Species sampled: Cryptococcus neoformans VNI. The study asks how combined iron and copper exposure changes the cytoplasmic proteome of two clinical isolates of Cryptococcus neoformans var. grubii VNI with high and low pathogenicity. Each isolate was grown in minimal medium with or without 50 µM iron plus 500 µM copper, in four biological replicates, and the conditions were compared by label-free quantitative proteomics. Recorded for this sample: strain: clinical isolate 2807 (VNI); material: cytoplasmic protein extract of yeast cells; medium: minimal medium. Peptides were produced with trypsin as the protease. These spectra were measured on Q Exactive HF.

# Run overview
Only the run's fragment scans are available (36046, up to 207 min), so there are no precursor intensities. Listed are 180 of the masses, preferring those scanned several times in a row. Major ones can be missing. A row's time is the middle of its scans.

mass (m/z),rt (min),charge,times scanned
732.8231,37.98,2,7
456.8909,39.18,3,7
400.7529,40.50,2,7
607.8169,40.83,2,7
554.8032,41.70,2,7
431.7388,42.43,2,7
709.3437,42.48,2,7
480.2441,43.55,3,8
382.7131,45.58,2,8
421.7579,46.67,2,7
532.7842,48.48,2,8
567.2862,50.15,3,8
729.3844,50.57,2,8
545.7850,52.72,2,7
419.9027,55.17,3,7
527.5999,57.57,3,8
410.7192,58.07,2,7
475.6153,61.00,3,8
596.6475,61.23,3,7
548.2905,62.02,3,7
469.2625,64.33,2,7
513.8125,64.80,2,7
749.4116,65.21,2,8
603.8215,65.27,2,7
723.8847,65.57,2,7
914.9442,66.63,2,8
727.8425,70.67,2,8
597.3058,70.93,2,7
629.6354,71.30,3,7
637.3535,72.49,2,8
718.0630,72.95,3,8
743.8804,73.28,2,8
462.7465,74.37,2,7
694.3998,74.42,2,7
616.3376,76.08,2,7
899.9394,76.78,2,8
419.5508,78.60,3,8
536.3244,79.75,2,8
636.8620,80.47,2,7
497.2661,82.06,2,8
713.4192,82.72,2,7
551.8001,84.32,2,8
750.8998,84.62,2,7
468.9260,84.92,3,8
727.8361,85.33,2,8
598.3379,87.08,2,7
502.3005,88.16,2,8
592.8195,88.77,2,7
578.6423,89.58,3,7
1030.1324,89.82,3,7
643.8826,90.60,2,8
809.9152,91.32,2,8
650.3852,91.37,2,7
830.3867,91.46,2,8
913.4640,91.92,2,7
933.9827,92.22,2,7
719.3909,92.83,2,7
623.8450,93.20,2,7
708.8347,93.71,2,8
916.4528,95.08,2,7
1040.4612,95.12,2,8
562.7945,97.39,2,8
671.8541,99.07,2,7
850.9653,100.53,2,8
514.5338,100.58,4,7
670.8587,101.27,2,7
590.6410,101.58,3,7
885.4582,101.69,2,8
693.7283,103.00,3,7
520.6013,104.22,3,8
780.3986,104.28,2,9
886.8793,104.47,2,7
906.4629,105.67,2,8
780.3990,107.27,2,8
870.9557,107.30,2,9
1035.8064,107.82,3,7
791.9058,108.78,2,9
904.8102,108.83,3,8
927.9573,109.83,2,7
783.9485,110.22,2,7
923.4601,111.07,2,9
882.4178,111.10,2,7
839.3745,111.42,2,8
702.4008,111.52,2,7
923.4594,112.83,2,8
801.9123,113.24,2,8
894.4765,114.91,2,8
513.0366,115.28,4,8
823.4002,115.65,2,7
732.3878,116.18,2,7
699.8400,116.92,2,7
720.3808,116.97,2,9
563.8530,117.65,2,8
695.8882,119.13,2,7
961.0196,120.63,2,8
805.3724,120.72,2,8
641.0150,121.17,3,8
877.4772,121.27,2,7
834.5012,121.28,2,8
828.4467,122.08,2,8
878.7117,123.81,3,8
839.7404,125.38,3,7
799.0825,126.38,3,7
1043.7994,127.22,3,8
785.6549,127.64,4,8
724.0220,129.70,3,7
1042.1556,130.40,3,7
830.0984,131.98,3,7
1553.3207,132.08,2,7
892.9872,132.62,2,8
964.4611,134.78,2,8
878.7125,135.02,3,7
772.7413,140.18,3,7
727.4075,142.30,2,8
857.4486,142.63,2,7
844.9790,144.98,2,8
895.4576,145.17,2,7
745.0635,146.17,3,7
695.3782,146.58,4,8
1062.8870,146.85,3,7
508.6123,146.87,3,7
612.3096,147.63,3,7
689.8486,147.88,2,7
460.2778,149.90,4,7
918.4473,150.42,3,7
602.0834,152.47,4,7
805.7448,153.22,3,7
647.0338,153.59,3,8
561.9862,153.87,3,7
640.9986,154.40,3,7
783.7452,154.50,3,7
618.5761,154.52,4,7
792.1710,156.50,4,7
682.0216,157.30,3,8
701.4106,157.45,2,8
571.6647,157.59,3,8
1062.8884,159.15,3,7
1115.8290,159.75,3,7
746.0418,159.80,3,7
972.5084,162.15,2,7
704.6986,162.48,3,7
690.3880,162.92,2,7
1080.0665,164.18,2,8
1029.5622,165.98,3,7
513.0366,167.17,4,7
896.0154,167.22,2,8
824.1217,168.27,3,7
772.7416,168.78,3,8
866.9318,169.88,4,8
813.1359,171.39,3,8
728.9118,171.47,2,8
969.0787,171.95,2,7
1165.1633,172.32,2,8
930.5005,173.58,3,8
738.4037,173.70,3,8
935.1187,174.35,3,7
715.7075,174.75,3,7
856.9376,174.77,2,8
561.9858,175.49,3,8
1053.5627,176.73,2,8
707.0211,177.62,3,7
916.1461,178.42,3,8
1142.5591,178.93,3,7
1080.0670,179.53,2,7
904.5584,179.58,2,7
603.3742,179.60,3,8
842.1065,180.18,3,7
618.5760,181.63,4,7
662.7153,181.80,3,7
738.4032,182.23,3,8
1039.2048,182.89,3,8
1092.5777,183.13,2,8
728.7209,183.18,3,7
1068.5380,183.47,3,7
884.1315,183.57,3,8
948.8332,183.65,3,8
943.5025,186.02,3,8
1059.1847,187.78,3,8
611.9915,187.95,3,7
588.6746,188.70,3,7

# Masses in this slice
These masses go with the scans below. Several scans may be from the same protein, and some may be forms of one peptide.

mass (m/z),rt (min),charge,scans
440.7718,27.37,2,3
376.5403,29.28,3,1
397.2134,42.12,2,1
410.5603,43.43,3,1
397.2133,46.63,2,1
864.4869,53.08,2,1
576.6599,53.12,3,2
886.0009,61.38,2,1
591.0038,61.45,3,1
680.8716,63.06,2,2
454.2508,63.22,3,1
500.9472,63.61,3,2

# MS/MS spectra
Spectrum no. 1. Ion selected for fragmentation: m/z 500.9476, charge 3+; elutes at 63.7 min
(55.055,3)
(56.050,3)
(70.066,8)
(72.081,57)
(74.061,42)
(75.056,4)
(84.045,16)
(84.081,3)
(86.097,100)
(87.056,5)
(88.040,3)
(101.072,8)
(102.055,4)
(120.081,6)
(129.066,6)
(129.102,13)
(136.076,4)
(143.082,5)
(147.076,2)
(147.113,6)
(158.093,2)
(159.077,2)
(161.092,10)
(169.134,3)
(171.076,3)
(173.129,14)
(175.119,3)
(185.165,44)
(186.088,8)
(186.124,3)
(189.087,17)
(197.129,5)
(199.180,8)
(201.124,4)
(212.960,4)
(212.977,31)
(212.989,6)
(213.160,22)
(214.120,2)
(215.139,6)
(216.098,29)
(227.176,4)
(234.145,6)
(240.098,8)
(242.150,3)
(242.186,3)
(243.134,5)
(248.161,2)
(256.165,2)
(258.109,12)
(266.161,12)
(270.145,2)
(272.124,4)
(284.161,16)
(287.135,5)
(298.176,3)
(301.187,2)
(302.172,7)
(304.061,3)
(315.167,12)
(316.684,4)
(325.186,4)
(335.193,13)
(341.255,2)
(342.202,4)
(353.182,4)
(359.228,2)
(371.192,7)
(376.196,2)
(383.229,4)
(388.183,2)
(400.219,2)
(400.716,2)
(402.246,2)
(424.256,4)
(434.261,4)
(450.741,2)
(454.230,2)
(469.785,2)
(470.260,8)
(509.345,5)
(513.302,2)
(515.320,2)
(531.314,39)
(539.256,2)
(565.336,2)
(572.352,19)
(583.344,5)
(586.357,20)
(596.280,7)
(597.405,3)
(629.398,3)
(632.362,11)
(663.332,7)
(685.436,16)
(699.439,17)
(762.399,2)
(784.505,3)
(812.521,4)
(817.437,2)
Top hit: VLEQLTGQTPVTSK (confidence 99%)
Protein: Large subunit ribosomal protein L11 (CNAG_07839, J9VV50)
Fragment assignments: 70.066 imm. P; 72.081 imm. V; 74.061 y1(2+); 84.045 imm. E-H2O; 84.081 imm. K-NH3; 86.097 imm. L/I; 101.072 imm. Q; 102.055 imm. E; 129.102 y1-H2O; 147.113 y1; 158.093 internal GQ-CO; 159.077 internal TG; 161.092 internal TS-CO; 169.134 internal PV-CO; 171.076 internal TS-H2O; 173.129 internal VT-CO; 185.165 a2; 186.088 internal GQ; 189.087 internal TS; 197.129 internal PV; 201.124 internal VT; 213.160 b2; 215.139 internal LT; 234.145 y2; 240.098 internal EQ-H2O; 242.150 internal QL; 243.134 internal LE; 258.109 internal EQ; 266.161 y5(2+); 287.135 internal TGQ; 298.176 internal TPV; 316.684 y6(2+); 335.193 y3; 342.202 b3; 353.182 internal LEQ-H2O; 371.192 internal LEQ; 388.183 internal TGQT; 400.219 y8-H2O(2+); 434.261 y4; 450.741 y9-H2O(2+); 470.260 b4; 513.302 y5-H2O; 531.314 y5; 565.336 b5-H2O; 583.344 b5; 632.362 y6; 817.437 y8

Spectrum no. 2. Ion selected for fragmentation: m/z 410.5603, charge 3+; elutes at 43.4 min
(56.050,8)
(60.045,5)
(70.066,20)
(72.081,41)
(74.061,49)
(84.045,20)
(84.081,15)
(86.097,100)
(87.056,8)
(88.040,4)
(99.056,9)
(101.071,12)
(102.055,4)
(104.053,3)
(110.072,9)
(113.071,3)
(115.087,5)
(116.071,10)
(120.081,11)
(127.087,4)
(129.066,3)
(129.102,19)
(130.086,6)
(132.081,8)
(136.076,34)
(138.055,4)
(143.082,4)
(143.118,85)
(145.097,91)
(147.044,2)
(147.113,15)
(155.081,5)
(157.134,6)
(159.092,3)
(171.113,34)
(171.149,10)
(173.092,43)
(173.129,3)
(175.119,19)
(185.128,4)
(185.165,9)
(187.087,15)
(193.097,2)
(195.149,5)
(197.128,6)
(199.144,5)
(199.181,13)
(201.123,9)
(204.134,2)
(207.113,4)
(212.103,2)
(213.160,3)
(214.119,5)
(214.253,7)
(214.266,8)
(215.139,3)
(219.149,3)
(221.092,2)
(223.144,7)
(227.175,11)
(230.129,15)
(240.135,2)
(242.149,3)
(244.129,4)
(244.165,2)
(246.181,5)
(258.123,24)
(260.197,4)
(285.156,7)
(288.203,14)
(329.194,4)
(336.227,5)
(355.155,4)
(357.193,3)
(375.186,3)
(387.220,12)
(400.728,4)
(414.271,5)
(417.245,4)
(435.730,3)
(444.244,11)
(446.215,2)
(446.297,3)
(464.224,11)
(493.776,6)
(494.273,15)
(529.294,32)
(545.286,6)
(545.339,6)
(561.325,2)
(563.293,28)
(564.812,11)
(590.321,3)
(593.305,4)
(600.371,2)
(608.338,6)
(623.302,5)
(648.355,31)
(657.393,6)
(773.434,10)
Top hit: TAAVNPMKELR (confidence 99%)
Protein: Large subunit ribosomal protein L11 (CNAG_07839, J9VV50)
Fragment assignments: 70.066 imm. P; 72.081 imm. V; 74.061 a1; 84.045 imm. E-H2O; 84.081 imm. K-NH3; 86.097 imm. L/I; 87.056 imm. N; 102.055 imm. E; 104.053 imm. M; 115.087 internal AA-CO; 143.082 internal AA; 143.118 internal AV-CO; 145.097 a2; 155.081 b2-H2O; 171.113 internal AV; 173.092 b2; 175.119 y1; 212.103 internal NP; 214.119 internal VN; 242.149 internal AAV; 244.129 b3; 285.156 internal AVN; 288.203 y2; 357.193 internal PMK; 387.220 y6(2+); 417.245 y3; 435.730 y7-NH3(2+); 444.244 y7(2+); 493.776 y8(2+); 529.294 y9(2+); 545.339 y4; 564.812 y10(2+); 773.434 y6

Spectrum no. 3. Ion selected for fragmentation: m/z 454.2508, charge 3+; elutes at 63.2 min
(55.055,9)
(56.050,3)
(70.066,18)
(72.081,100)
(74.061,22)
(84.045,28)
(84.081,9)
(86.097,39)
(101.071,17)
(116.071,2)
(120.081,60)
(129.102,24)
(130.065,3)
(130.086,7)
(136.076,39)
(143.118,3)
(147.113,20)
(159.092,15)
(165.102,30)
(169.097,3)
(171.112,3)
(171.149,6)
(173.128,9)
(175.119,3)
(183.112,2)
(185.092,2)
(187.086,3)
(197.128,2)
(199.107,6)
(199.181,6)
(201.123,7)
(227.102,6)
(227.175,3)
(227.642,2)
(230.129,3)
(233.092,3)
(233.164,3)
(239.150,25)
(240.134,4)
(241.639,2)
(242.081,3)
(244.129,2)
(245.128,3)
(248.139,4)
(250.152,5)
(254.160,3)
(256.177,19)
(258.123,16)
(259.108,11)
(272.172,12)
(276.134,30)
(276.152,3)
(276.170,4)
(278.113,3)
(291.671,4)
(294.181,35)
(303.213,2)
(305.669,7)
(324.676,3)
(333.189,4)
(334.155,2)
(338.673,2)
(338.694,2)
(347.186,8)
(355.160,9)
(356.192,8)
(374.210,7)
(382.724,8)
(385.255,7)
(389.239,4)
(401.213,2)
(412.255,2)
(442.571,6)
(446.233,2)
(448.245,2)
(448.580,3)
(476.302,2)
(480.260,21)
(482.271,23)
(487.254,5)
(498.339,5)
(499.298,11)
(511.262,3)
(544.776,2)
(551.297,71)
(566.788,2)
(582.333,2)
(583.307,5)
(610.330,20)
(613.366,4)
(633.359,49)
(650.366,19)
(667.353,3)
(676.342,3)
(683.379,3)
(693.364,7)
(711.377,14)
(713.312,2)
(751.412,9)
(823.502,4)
Top hit: VRPEQTVAWFK (confidence 99%)
Protein: Large subunit ribosomal protein L11 (CNAG_07839, J9VV50)
Fragment assignments: 70.066 imm. P; 72.081 imm. V; 74.061 y1(2+); 84.045 imm. E-H2O; 84.081 imm. K-NH3; 101.071 imm. Q; 120.081 b2-NH3(2+); 129.102 y1-H2O; 130.086 y1-NH3; 143.118 internal VA-CO; 147.113 y1; 159.092 imm. W; 171.112 internal VA; 173.128 internal TV-CO; 183.112 internal TV-H2O; 199.107 internal PE-CO; 201.123 internal TV; 227.102 internal PE; 230.129 internal AW-CO; 239.150 b2-NH3; 241.639 b4(2+); 254.160 internal RP; 256.177 b2; 258.123 internal AW; 276.152 y4(2+); 276.170 y2-H2O; 294.181 y2; 305.669 b5(2+); 334.155 internal WF; 347.186 b6-H2O(2+); 355.160 internal PEQ; 356.192 b6(2+); 448.245 prec-H2O(3+); 448.580 prec-H2O(3+) isotope; 480.260 y3; 482.271 b4; 511.262 internal RPEQ; 544.776 y9-NH3(2+); 551.297 y4; 582.333 a5; 610.330 b5; 650.366 y5; 683.379 a6; 693.364 b6-H2O; 711.377 b6; 751.412 y6
Further peaks fit a co-eluting peptide: YNEKPIDILPR/3 at m/z 453.25, with 175.119 y1; 272.172 y2; 278.113 b2; 385.255 y3; 498.339 y4; 613.366 y5; 823.502 y7

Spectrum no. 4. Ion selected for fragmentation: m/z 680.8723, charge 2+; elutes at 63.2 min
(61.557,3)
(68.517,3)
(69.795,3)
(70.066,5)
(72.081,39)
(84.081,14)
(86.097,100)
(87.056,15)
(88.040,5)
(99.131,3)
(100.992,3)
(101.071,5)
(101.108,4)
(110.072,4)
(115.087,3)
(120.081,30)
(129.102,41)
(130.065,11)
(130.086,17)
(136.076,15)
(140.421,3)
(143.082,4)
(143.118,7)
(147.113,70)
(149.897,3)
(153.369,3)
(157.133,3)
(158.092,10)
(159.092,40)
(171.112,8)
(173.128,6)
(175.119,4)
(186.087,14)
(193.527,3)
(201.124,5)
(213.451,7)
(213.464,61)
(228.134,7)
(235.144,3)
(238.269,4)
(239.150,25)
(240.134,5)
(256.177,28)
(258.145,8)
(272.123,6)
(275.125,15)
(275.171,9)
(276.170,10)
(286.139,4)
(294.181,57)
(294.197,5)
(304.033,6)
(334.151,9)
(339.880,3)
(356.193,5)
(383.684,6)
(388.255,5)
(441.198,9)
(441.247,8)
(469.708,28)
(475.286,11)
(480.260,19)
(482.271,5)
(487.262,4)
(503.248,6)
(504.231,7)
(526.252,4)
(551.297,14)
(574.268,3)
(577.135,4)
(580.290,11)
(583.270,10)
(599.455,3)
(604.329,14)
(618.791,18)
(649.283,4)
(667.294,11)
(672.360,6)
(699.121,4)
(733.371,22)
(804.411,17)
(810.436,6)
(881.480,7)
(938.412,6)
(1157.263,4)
Same neutral mass as scan 3, at another charge and at about the same time. The peaks in common include that scan's b2, b4, b6(2+), y1, y2, y3 and y4.
Top hit: VRPEQTVAWFK (confidence 99%)
Protein: Large subunit ribosomal protein L11 (CNAG_07839, J9VV50)
Fragment assignments: 70.066 imm. P; 72.081 imm. V; 84.081 imm. K-NH3; 101.071 imm. Q; 101.108 imm. K; 120.081 imm. F; 129.102 y1-H2O; 130.086 y1-NH3; 147.113 y1; 159.092 imm. W; 239.150 b2-NH3; 256.177 b2; 276.170 y2-H2O; 294.181 y2; 356.193 b6(2+); 441.247 b8(2+); 480.260 y3; 482.271 b4; 551.297 y4; 672.360 prec-NH3(2+); 881.480 b8

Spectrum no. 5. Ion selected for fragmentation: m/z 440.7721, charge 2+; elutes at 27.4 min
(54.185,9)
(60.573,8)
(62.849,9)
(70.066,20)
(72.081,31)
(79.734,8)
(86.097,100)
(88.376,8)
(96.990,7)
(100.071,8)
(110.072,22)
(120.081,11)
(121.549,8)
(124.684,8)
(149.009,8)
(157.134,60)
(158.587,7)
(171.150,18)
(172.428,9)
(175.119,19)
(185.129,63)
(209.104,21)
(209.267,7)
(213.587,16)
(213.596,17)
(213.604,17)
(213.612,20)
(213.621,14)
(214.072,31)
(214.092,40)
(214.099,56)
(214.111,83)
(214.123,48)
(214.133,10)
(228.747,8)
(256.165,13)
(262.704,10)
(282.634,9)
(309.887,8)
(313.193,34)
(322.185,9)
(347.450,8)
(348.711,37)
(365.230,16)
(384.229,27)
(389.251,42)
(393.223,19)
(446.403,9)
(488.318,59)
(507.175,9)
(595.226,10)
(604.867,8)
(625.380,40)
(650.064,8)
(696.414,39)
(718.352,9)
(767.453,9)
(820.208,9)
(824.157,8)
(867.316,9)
Top hit: IAAHVTIR (confidence 99%)
Protein: Large subunit ribosomal protein L11 (CNAG_07839, J9VV50)
Fragment assignments: 72.081 imm. V; 86.097 imm. L/I; 110.072 imm. H; 157.134 a2; 175.119 y1; 185.129 b2; 209.104 internal AH; 256.165 b3; 313.193 y5(2+); 348.711 y6(2+); 365.230 a4; 384.229 y7(2+); 389.251 y3; 393.223 b4; 488.318 y4; 625.380 y5; 696.414 y6; 767.453 y7

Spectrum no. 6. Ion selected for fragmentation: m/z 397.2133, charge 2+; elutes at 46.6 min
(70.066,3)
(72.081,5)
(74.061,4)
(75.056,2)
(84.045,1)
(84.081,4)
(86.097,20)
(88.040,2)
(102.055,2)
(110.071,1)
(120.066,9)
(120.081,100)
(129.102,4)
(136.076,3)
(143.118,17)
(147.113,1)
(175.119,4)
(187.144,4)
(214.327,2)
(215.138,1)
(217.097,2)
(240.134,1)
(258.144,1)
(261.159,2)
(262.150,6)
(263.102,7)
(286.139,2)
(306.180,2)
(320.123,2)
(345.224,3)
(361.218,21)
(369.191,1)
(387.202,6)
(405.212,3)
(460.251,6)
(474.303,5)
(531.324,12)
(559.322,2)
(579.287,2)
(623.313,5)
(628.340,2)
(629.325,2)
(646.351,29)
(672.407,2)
Top hit: FDGIVSR (confidence 99%)
Protein: Large subunit ribosomal protein L11 (CNAG_07839, J9VV50)
Fragment assignments: 72.081 imm. V; 86.097 imm. L/I; 88.040 imm. D; 120.081 imm. F; 175.119 y1; 262.150 y2; 263.102 b2; 286.139 internal DGI; 320.123 b3; 361.218 y3; 474.303 y4; 531.324 y5; 628.340 y6-H2O; 629.325 y6-NH3; 646.351 y6

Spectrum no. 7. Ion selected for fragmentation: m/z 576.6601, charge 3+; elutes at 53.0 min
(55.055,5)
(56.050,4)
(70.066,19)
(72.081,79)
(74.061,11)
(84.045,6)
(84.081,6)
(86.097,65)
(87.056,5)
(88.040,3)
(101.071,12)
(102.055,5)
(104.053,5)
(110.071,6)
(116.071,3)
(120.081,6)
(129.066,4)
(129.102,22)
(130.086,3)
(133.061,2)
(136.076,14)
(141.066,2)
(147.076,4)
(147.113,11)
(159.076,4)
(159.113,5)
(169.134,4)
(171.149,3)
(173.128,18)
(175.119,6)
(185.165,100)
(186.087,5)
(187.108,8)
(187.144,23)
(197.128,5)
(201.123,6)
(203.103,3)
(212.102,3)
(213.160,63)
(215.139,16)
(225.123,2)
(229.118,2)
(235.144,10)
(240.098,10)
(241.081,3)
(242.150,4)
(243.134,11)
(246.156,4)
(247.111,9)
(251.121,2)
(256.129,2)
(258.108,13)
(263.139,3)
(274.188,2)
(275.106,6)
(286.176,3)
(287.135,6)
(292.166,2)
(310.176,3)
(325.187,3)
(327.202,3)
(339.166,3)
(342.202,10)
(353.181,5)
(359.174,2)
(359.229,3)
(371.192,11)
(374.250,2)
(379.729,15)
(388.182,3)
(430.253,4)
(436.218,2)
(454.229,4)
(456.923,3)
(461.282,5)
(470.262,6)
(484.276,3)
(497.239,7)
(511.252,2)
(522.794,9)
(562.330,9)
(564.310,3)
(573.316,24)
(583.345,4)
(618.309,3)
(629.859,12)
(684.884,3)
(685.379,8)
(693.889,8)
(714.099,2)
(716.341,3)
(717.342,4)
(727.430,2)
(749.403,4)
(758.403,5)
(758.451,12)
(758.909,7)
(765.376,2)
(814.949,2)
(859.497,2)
Against scan 1, this peptide measures about 227.14 Da heavier. Shared peaks include scan 1's b2, b3, b4 and b5. Moved by the same mass, divided by the ion's charge: that scan's y1 to 374.250 (y3 here), y2 to 461.282 (y4 here), y3 to 562.330 (y5 here), y5 to 758.451 (y7 here), y5(2+) to 379.729 (y7(2+) here).
Top hit: VLEQLTGQTPVTSKAR (confidence 99%)
Protein: Large subunit ribosomal protein L11 (CNAG_07839, J9VV50)
Fragment assignments: 70.066 imm. P; 72.081 imm. V; 74.061 imm. T; 84.045 imm. E-H2O; 84.081 imm. K-NH3; 86.097 imm. L/I; 101.071 imm. Q; 102.055 imm. E; 141.066 internal TG-H2O; 159.076 internal TG; 169.134 internal PV-CO; 173.128 internal VT-CO; 175.119 y1; 185.165 a2; 186.087 internal GQ; 187.144 internal LT-CO; 197.128 internal PV; 201.123 internal VT; 213.160 b2; 215.139 internal LT; 225.123 internal LE-H2O; 240.098 internal EQ-H2O; 242.150 internal QL; 243.134 internal LE; 246.156 y2; 258.108 internal EQ; 287.135 internal TGQ; 342.202 b3; 353.181 internal LEQ-H2O; 371.192 internal LEQ; 374.250 y3; 379.729 y7(2+); 388.182 internal TGQT; 430.253 y8(2+); 461.282 y4; 470.262 b4; 484.276 internal LEQL; 522.794 y10(2+); 562.330 y5; 564.310 y11-H2O(2+); 573.316 y11(2+); 583.345 b5; 629.859 y12(2+); 684.884 y13-H2O(2+); 685.379 y13-NH3(2+); 693.889 y13(2+); 749.403 y14-H2O(2+); 758.403 y14(2+); 758.451 y7; 758.909 y14(2+) isotope; 814.949 y15(2+); 859.497 y8

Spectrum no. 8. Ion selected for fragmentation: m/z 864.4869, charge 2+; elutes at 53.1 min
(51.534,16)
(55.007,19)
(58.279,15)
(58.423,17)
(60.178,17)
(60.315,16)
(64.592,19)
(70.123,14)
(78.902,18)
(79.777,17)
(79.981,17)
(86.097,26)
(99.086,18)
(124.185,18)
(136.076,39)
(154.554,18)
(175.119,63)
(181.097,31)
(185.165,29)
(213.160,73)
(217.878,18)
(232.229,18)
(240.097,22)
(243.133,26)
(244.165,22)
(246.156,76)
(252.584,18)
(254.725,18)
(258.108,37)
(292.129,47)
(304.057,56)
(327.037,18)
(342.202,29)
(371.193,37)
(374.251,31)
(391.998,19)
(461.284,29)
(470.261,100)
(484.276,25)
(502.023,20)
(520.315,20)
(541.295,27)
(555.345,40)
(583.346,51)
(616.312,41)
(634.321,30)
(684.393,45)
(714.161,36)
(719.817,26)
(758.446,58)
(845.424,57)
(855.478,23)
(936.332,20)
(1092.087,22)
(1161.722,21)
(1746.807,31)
Same neutral mass as scan 7, at another charge and at about the same time. Recurring here: scan 7's b3, b4, b5, y1, y2, y3, y4 and y7.
Top hit: VLEQLTGQTPVTSKAR (confidence 99%)
Protein: Large subunit ribosomal protein L11 (CNAG_07839, J9VV50)
Fragment assignments: 86.097 imm. L/I; 175.119 y1; 185.165 a2; 213.160 b2; 246.156 y2; 342.202 b3; 371.193 internal LEQ; 374.251 y3; 461.284 y4; 470.261 b4; 484.276 internal LEQL; 583.346 b5; 684.393 b6; 758.446 y7; 855.478 prec-H2O(2+)

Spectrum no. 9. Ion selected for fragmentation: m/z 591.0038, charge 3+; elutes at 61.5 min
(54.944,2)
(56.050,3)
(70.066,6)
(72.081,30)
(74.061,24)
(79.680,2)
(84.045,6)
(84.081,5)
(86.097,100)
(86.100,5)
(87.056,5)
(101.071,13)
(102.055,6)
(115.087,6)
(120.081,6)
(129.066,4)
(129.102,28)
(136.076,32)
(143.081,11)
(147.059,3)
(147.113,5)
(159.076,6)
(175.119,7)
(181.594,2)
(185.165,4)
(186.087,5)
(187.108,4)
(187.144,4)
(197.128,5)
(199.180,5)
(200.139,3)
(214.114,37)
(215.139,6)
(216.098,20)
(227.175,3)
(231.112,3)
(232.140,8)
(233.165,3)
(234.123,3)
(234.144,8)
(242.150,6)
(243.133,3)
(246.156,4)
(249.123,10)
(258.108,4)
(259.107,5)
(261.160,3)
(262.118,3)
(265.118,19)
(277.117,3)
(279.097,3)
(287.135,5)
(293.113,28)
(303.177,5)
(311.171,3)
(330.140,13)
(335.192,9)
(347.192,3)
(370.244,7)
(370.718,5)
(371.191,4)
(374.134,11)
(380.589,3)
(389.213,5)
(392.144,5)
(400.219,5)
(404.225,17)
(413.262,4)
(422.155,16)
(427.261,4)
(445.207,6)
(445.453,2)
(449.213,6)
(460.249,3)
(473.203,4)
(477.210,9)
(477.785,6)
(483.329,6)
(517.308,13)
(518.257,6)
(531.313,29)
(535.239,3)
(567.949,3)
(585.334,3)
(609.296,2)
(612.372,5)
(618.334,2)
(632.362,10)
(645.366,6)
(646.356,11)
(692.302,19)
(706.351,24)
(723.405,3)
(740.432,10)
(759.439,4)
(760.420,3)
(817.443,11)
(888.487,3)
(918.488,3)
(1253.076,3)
Relative to scan 1, this peptide measures about 270.17 Da heavier. Shared peaks include that scan's y1, y1(2+), y2, y3, y5, y6 and y8. Moved by the same mass: scan 1's b2 to 483.329 (b5 here), b3 to 612.372 (b6 here), b4 to 740.432 (b7 here).
Top hit: AAKVLEQLTGQTPVTSK (confidence 99%)
Protein: Large subunit ribosomal protein L11 (CNAG_07839, J9VV50)
Fragment assignments: 70.066 imm. P; 72.081 imm. V; 74.061 y1(2+); 84.045 imm. E-H2O; 84.081 imm. K-NH3; 86.097 imm. L/I; 101.071 imm. Q; 102.055 imm. E; 115.087 a2; 129.102 y1-H2O; 143.081 b2; 147.113 y1; 233.165 b5-H2O(2+); 234.144 y2; 287.135 internal TGQ; 335.192 y3; 370.244 b4; 370.718 b7(2+); 371.191 internal LEQ; 400.219 y8-H2O(2+); 427.261 b8(2+); 477.785 b9(2+); 483.329 b5; 531.313 y5; 612.372 b6; 632.362 y6; 723.405 b7-NH3; 740.432 b7; 760.420 y7; 817.443 y8; 918.488 y9
Further peaks fit a co-eluting peptide: TNNFPEFTGR/2 at m/z 591.78, with 175.119 y1; 216.098 b2; 232.140 y2; 330.140 b3; 477.210 b4; 609.296 y5; 706.351 y6

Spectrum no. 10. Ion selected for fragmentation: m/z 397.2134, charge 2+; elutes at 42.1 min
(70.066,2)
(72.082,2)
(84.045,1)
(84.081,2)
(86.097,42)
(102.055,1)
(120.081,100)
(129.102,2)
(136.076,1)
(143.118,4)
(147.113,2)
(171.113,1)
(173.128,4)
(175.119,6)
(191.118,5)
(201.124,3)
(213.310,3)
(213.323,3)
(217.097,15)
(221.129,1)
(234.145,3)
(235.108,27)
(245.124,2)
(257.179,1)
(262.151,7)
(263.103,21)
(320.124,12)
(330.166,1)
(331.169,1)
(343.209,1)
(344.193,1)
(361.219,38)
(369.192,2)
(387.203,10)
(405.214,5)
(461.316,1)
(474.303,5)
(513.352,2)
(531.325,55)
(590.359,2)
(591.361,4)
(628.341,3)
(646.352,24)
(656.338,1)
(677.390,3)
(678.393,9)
The same precursor as scan 6, but 5 min earlier. Shared peaks include that scan's b2, b3, y1, y2, y3, y4, y5 and y6.
Top hit: FDGIVSR (confidence 99%)
Protein: Large subunit ribosomal protein L11 (CNAG_07839, J9VV50)
Fragment assignments: 72.082 imm. V; 86.097 imm. L/I; 120.081 imm. F; 143.118 internal GI-CO; 171.113 internal GI; 175.119 y1; 235.108 a2; 245.124 y2-NH3; 262.151 y2; 263.103 b2; 320.124 b3; 343.209 y3-H2O; 344.193 y3-NH3; 361.219 y3; 474.303 y4; 531.325 y5; 628.341 y6-H2O; 646.352 y6

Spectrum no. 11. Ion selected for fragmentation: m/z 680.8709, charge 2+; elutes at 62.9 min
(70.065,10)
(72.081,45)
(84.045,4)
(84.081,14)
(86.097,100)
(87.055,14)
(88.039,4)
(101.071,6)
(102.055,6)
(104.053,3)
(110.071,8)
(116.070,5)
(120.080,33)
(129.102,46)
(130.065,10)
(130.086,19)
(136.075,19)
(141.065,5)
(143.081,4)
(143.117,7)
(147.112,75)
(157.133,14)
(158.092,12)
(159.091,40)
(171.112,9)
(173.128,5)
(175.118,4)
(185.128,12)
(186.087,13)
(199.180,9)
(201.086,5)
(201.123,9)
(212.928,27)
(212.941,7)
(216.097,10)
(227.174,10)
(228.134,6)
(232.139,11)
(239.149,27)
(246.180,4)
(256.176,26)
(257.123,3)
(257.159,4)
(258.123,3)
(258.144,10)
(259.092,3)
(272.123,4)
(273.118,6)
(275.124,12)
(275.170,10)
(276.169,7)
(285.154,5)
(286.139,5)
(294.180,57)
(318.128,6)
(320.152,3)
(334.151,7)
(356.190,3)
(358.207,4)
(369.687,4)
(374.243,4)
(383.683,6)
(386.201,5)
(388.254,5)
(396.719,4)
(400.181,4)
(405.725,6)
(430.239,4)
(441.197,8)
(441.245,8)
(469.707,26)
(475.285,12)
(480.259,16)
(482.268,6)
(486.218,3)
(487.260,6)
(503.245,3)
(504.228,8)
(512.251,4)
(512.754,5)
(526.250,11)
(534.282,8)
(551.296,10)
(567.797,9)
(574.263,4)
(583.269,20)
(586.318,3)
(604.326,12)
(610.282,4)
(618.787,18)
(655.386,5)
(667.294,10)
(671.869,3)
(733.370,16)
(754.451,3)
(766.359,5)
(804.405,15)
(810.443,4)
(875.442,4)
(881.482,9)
The same precursor as scan 4 and at about the same time. The peaks in common include scan 4's b4, b6(2+), b8, b8(2+), y1, y2, y3 and y4.
Top hit: VRPEQTVAWFK (confidence 99%)
Protein: Large subunit ribosomal protein L11 (CNAG_07839, J9VV50)
Fragment assignments: 70.065 imm. P; 72.081 imm. V; 84.045 imm. E-H2O; 84.081 imm. K-NH3; 101.071 imm. Q; 102.055 imm. E; 120.080 imm. F; 129.102 y1-H2O; 130.086 y1-NH3; 147.112 y1; 159.091 imm. W; 239.149 b2-NH3; 256.176 b2; 276.169 y2-H2O; 294.180 y2; 356.190 b6(2+); 396.719 b7-H2O(2+); 405.725 b7(2+); 441.245 b8(2+); 480.259 y3; 482.268 b4; 534.282 b9(2+); 551.296 y4; 671.869 prec-H2O(2+); 810.443 b7; 881.482 b8

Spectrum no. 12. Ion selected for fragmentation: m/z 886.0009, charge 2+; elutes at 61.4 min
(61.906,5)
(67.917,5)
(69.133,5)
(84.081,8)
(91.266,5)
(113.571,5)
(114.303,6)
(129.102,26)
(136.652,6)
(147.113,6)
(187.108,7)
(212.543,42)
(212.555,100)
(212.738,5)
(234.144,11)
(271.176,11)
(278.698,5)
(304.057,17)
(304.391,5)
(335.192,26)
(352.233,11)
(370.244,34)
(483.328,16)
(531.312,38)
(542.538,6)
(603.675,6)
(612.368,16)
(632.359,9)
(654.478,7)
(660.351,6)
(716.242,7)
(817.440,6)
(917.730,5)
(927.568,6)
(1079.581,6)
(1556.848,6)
The same neutral mass as scan 9, at another charge and at about the same time. Recurring here: scan 9's b5, b6, y1, y2, y3, y5, y6 and y8.
Top hit: AAKVLEQLTGQTPVTSK (confidence 99%)
Protein: Large subunit ribosomal protein L11 (CNAG_07839, J9VV50)
Fragment assignments: 84.081 imm. K-NH3; 129.102 y1-H2O; 147.113 y1; 234.144 y2; 271.176 b3; 335.192 y3; 352.233 b4-H2O; 370.244 b4; 483.328 b5; 531.312 y5; 612.368 b6; 632.359 y6; 817.440 y8

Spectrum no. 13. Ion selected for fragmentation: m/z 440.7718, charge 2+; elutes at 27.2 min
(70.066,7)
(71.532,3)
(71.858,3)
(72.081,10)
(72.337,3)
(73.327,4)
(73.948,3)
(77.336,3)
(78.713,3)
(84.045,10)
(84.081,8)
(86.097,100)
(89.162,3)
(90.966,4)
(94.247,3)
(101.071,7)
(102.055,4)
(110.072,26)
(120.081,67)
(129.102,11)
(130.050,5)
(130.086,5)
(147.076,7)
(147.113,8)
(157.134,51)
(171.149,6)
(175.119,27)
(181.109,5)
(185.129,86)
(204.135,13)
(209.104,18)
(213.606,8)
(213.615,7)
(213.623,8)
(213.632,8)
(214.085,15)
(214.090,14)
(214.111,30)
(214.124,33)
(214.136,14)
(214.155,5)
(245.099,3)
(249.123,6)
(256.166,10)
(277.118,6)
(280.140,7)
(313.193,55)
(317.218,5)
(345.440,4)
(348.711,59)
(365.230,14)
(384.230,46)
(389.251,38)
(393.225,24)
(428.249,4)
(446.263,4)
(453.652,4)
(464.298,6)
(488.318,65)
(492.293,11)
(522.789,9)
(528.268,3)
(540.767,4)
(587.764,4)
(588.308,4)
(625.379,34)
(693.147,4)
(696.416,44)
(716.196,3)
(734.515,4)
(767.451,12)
Same precursor as scan 5 and at about the same time. Recurring here: scan 5's y3, y4, y5, y5(2+), y6, y6(2+), y7 and y7(2+).
Top hit: IAAHVTIR (confidence 99%)
Protein: Large subunit ribosomal protein L11 (CNAG_07839, J9VV50)
Fragment assignments: 72.081 imm. V; 86.097 imm. L/I; 110.072 imm. H; 157.134 a2; 175.119 y1; 181.109 internal AH-CO; 185.129 b2; 209.104 internal AH; 256.166 b3; 280.140 internal AAH; 313.193 y5(2+); 348.711 y6(2+); 365.230 a4; 384.230 y7(2+); 389.251 y3; 393.225 b4; 464.298 a5; 488.318 y4; 492.293 b5; 625.379 y5; 696.416 y6; 767.451 y7

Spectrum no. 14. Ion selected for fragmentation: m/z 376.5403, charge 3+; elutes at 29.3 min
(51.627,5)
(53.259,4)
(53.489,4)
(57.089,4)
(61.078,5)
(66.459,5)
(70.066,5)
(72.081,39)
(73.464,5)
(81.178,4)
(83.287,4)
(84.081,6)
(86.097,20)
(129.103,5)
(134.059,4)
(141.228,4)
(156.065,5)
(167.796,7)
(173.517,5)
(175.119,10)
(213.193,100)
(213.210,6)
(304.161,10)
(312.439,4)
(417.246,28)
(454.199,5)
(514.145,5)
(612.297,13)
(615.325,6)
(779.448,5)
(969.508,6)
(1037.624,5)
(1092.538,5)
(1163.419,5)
Top hit: GPKAEEVLER (confidence 90%)
Protein: Large subunit ribosomal protein L11 (CNAG_07839, J9VV50)
Fragment assignments: 70.066 imm. P; 72.081 imm. V; 84.081 imm. K-NH3; 86.097 imm. L/I; 175.119 y1; 304.161 y2; 417.246 y3; 612.297 b6

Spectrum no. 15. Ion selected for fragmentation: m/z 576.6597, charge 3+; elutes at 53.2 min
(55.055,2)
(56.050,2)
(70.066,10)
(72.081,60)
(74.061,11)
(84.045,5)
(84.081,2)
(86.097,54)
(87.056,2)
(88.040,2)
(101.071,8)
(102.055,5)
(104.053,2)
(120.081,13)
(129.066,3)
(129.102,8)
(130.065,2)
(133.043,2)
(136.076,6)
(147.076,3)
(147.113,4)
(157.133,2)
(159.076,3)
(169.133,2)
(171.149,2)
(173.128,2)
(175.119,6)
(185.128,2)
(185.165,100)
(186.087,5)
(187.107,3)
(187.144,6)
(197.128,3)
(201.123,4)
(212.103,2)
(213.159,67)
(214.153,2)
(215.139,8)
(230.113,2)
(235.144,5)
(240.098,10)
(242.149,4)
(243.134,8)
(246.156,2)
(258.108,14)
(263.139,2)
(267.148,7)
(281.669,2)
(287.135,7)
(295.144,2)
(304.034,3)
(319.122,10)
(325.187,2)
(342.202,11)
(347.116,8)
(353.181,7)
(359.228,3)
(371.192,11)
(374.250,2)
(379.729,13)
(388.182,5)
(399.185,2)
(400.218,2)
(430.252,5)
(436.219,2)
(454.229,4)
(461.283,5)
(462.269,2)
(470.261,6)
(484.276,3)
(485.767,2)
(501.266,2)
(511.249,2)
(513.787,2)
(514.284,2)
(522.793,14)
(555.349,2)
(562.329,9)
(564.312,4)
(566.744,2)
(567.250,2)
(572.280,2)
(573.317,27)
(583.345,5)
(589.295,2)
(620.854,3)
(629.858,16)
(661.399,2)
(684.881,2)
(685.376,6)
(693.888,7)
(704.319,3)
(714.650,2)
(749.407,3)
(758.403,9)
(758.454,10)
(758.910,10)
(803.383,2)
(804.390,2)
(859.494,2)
The same precursor as scan 7 and at about the same time. Shared peaks include scan 7's y7(2+), y8, y8(2+), y10(2+), y11(2+), y12(2+), y13(2+) and y14(2+).
Top hit: VLEQLTGQTPVTSKAR (confidence 99%)
Protein: Large subunit ribosomal protein L11 (CNAG_07839, J9VV50)
Fragment assignments: 70.066 imm. P; 72.081 imm. V; 74.061 imm. T; 84.045 imm. E-H2O; 84.081 imm. K-NH3; 86.097 imm. L/I; 101.071 imm. Q; 102.055 imm. E; 159.076 internal TG; 169.133 internal PV-CO; 173.128 internal VT-CO; 175.119 y1; 185.165 a2; 186.087 internal GQ; 187.144 internal LT-CO; 197.128 internal PV; 201.123 internal VT; 212.103 internal QT-H2O; 213.159 b2; 214.153 internal QL-CO; 215.139 internal LT; 230.113 internal QT; 240.098 internal EQ-H2O; 242.149 internal QL; 243.134 internal LE; 246.156 y2; 258.108 internal EQ; 281.669 y5(2+); 287.135 internal TGQ; 342.202 b3; 353.181 internal LEQ-H2O; 371.192 internal LEQ; 374.250 y3; 379.729 y7(2+); 388.182 internal TGQT; 400.218 internal QLTG; 430.252 y8(2+); 461.283 y4; 470.261 b4; 484.276 internal LEQL; 485.767 y9-NH3(2+); 513.787 y10-H2O(2+); 514.284 y10-NH3(2+); 522.793 y10(2+); 555.349 a5; 562.329 y5; 564.312 y11-H2O(2+); 573.317 y11(2+); 583.345 b5; 620.854 y12-H2O(2+); 629.858 y12(2+); 661.399 y6; 684.881 y13-H2O(2+); 685.376 y13-NH3(2+); 693.888 y13(2+); 749.407 y14-H2O(2+); 758.403 y14(2+); 758.454 y7; 758.910 y14(2+) isotope; 859.494 y8

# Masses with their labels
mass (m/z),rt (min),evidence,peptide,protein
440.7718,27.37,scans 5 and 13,IAAHVTIR,Large subunit ribosomal protein L11 (J9VV50)
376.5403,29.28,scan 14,GPKAEEVLER,Large subunit ribosomal protein L11 (J9VV50)
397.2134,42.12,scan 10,FDGIVSR,Large subunit ribosomal protein L11 (J9VV50)
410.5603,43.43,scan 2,TAAVNPMKELR,Large subunit ribosomal protein L11 (J9VV50)
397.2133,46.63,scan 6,FDGIVSR,Large subunit ribosomal protein L11 (J9VV50)
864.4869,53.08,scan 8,VLEQLTGQTPVTSKAR,Large subunit ribosomal protein L11 (J9VV50)
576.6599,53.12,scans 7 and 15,VLEQLTGQTPVTSKAR,Large subunit ribosomal protein L11 (J9VV50)
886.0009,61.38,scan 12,AAKVLEQLTGQTPVTSK,Large subunit ribosomal protein L11 (J9VV50)
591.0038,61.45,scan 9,AAKVLEQLTGQTPVTSK,Large subunit ribosomal protein L11 (J9VV50)
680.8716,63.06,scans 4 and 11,VRPEQTVAWFK,Large subunit ribosomal protein L11 (J9VV50)
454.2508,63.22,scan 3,VRPEQTVAWFK,Large subunit ribosomal protein L11 (J9VV50)
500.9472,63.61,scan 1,VLEQLTGQTPVTSK,Large subunit ribosomal protein L11 (J9VV50)

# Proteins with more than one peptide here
- Scans 1, 2, 3, 4, 5, 6, 7, 8, 9, 10, 11, 12, 13, 14 and 15: 8 peptides of Large subunit ribosomal protein L11 (CNAG_07839, J9VV50). These scans cover residues 5-15, 35-53, 67-84, 156-166 and 169-175 of its 175 residues.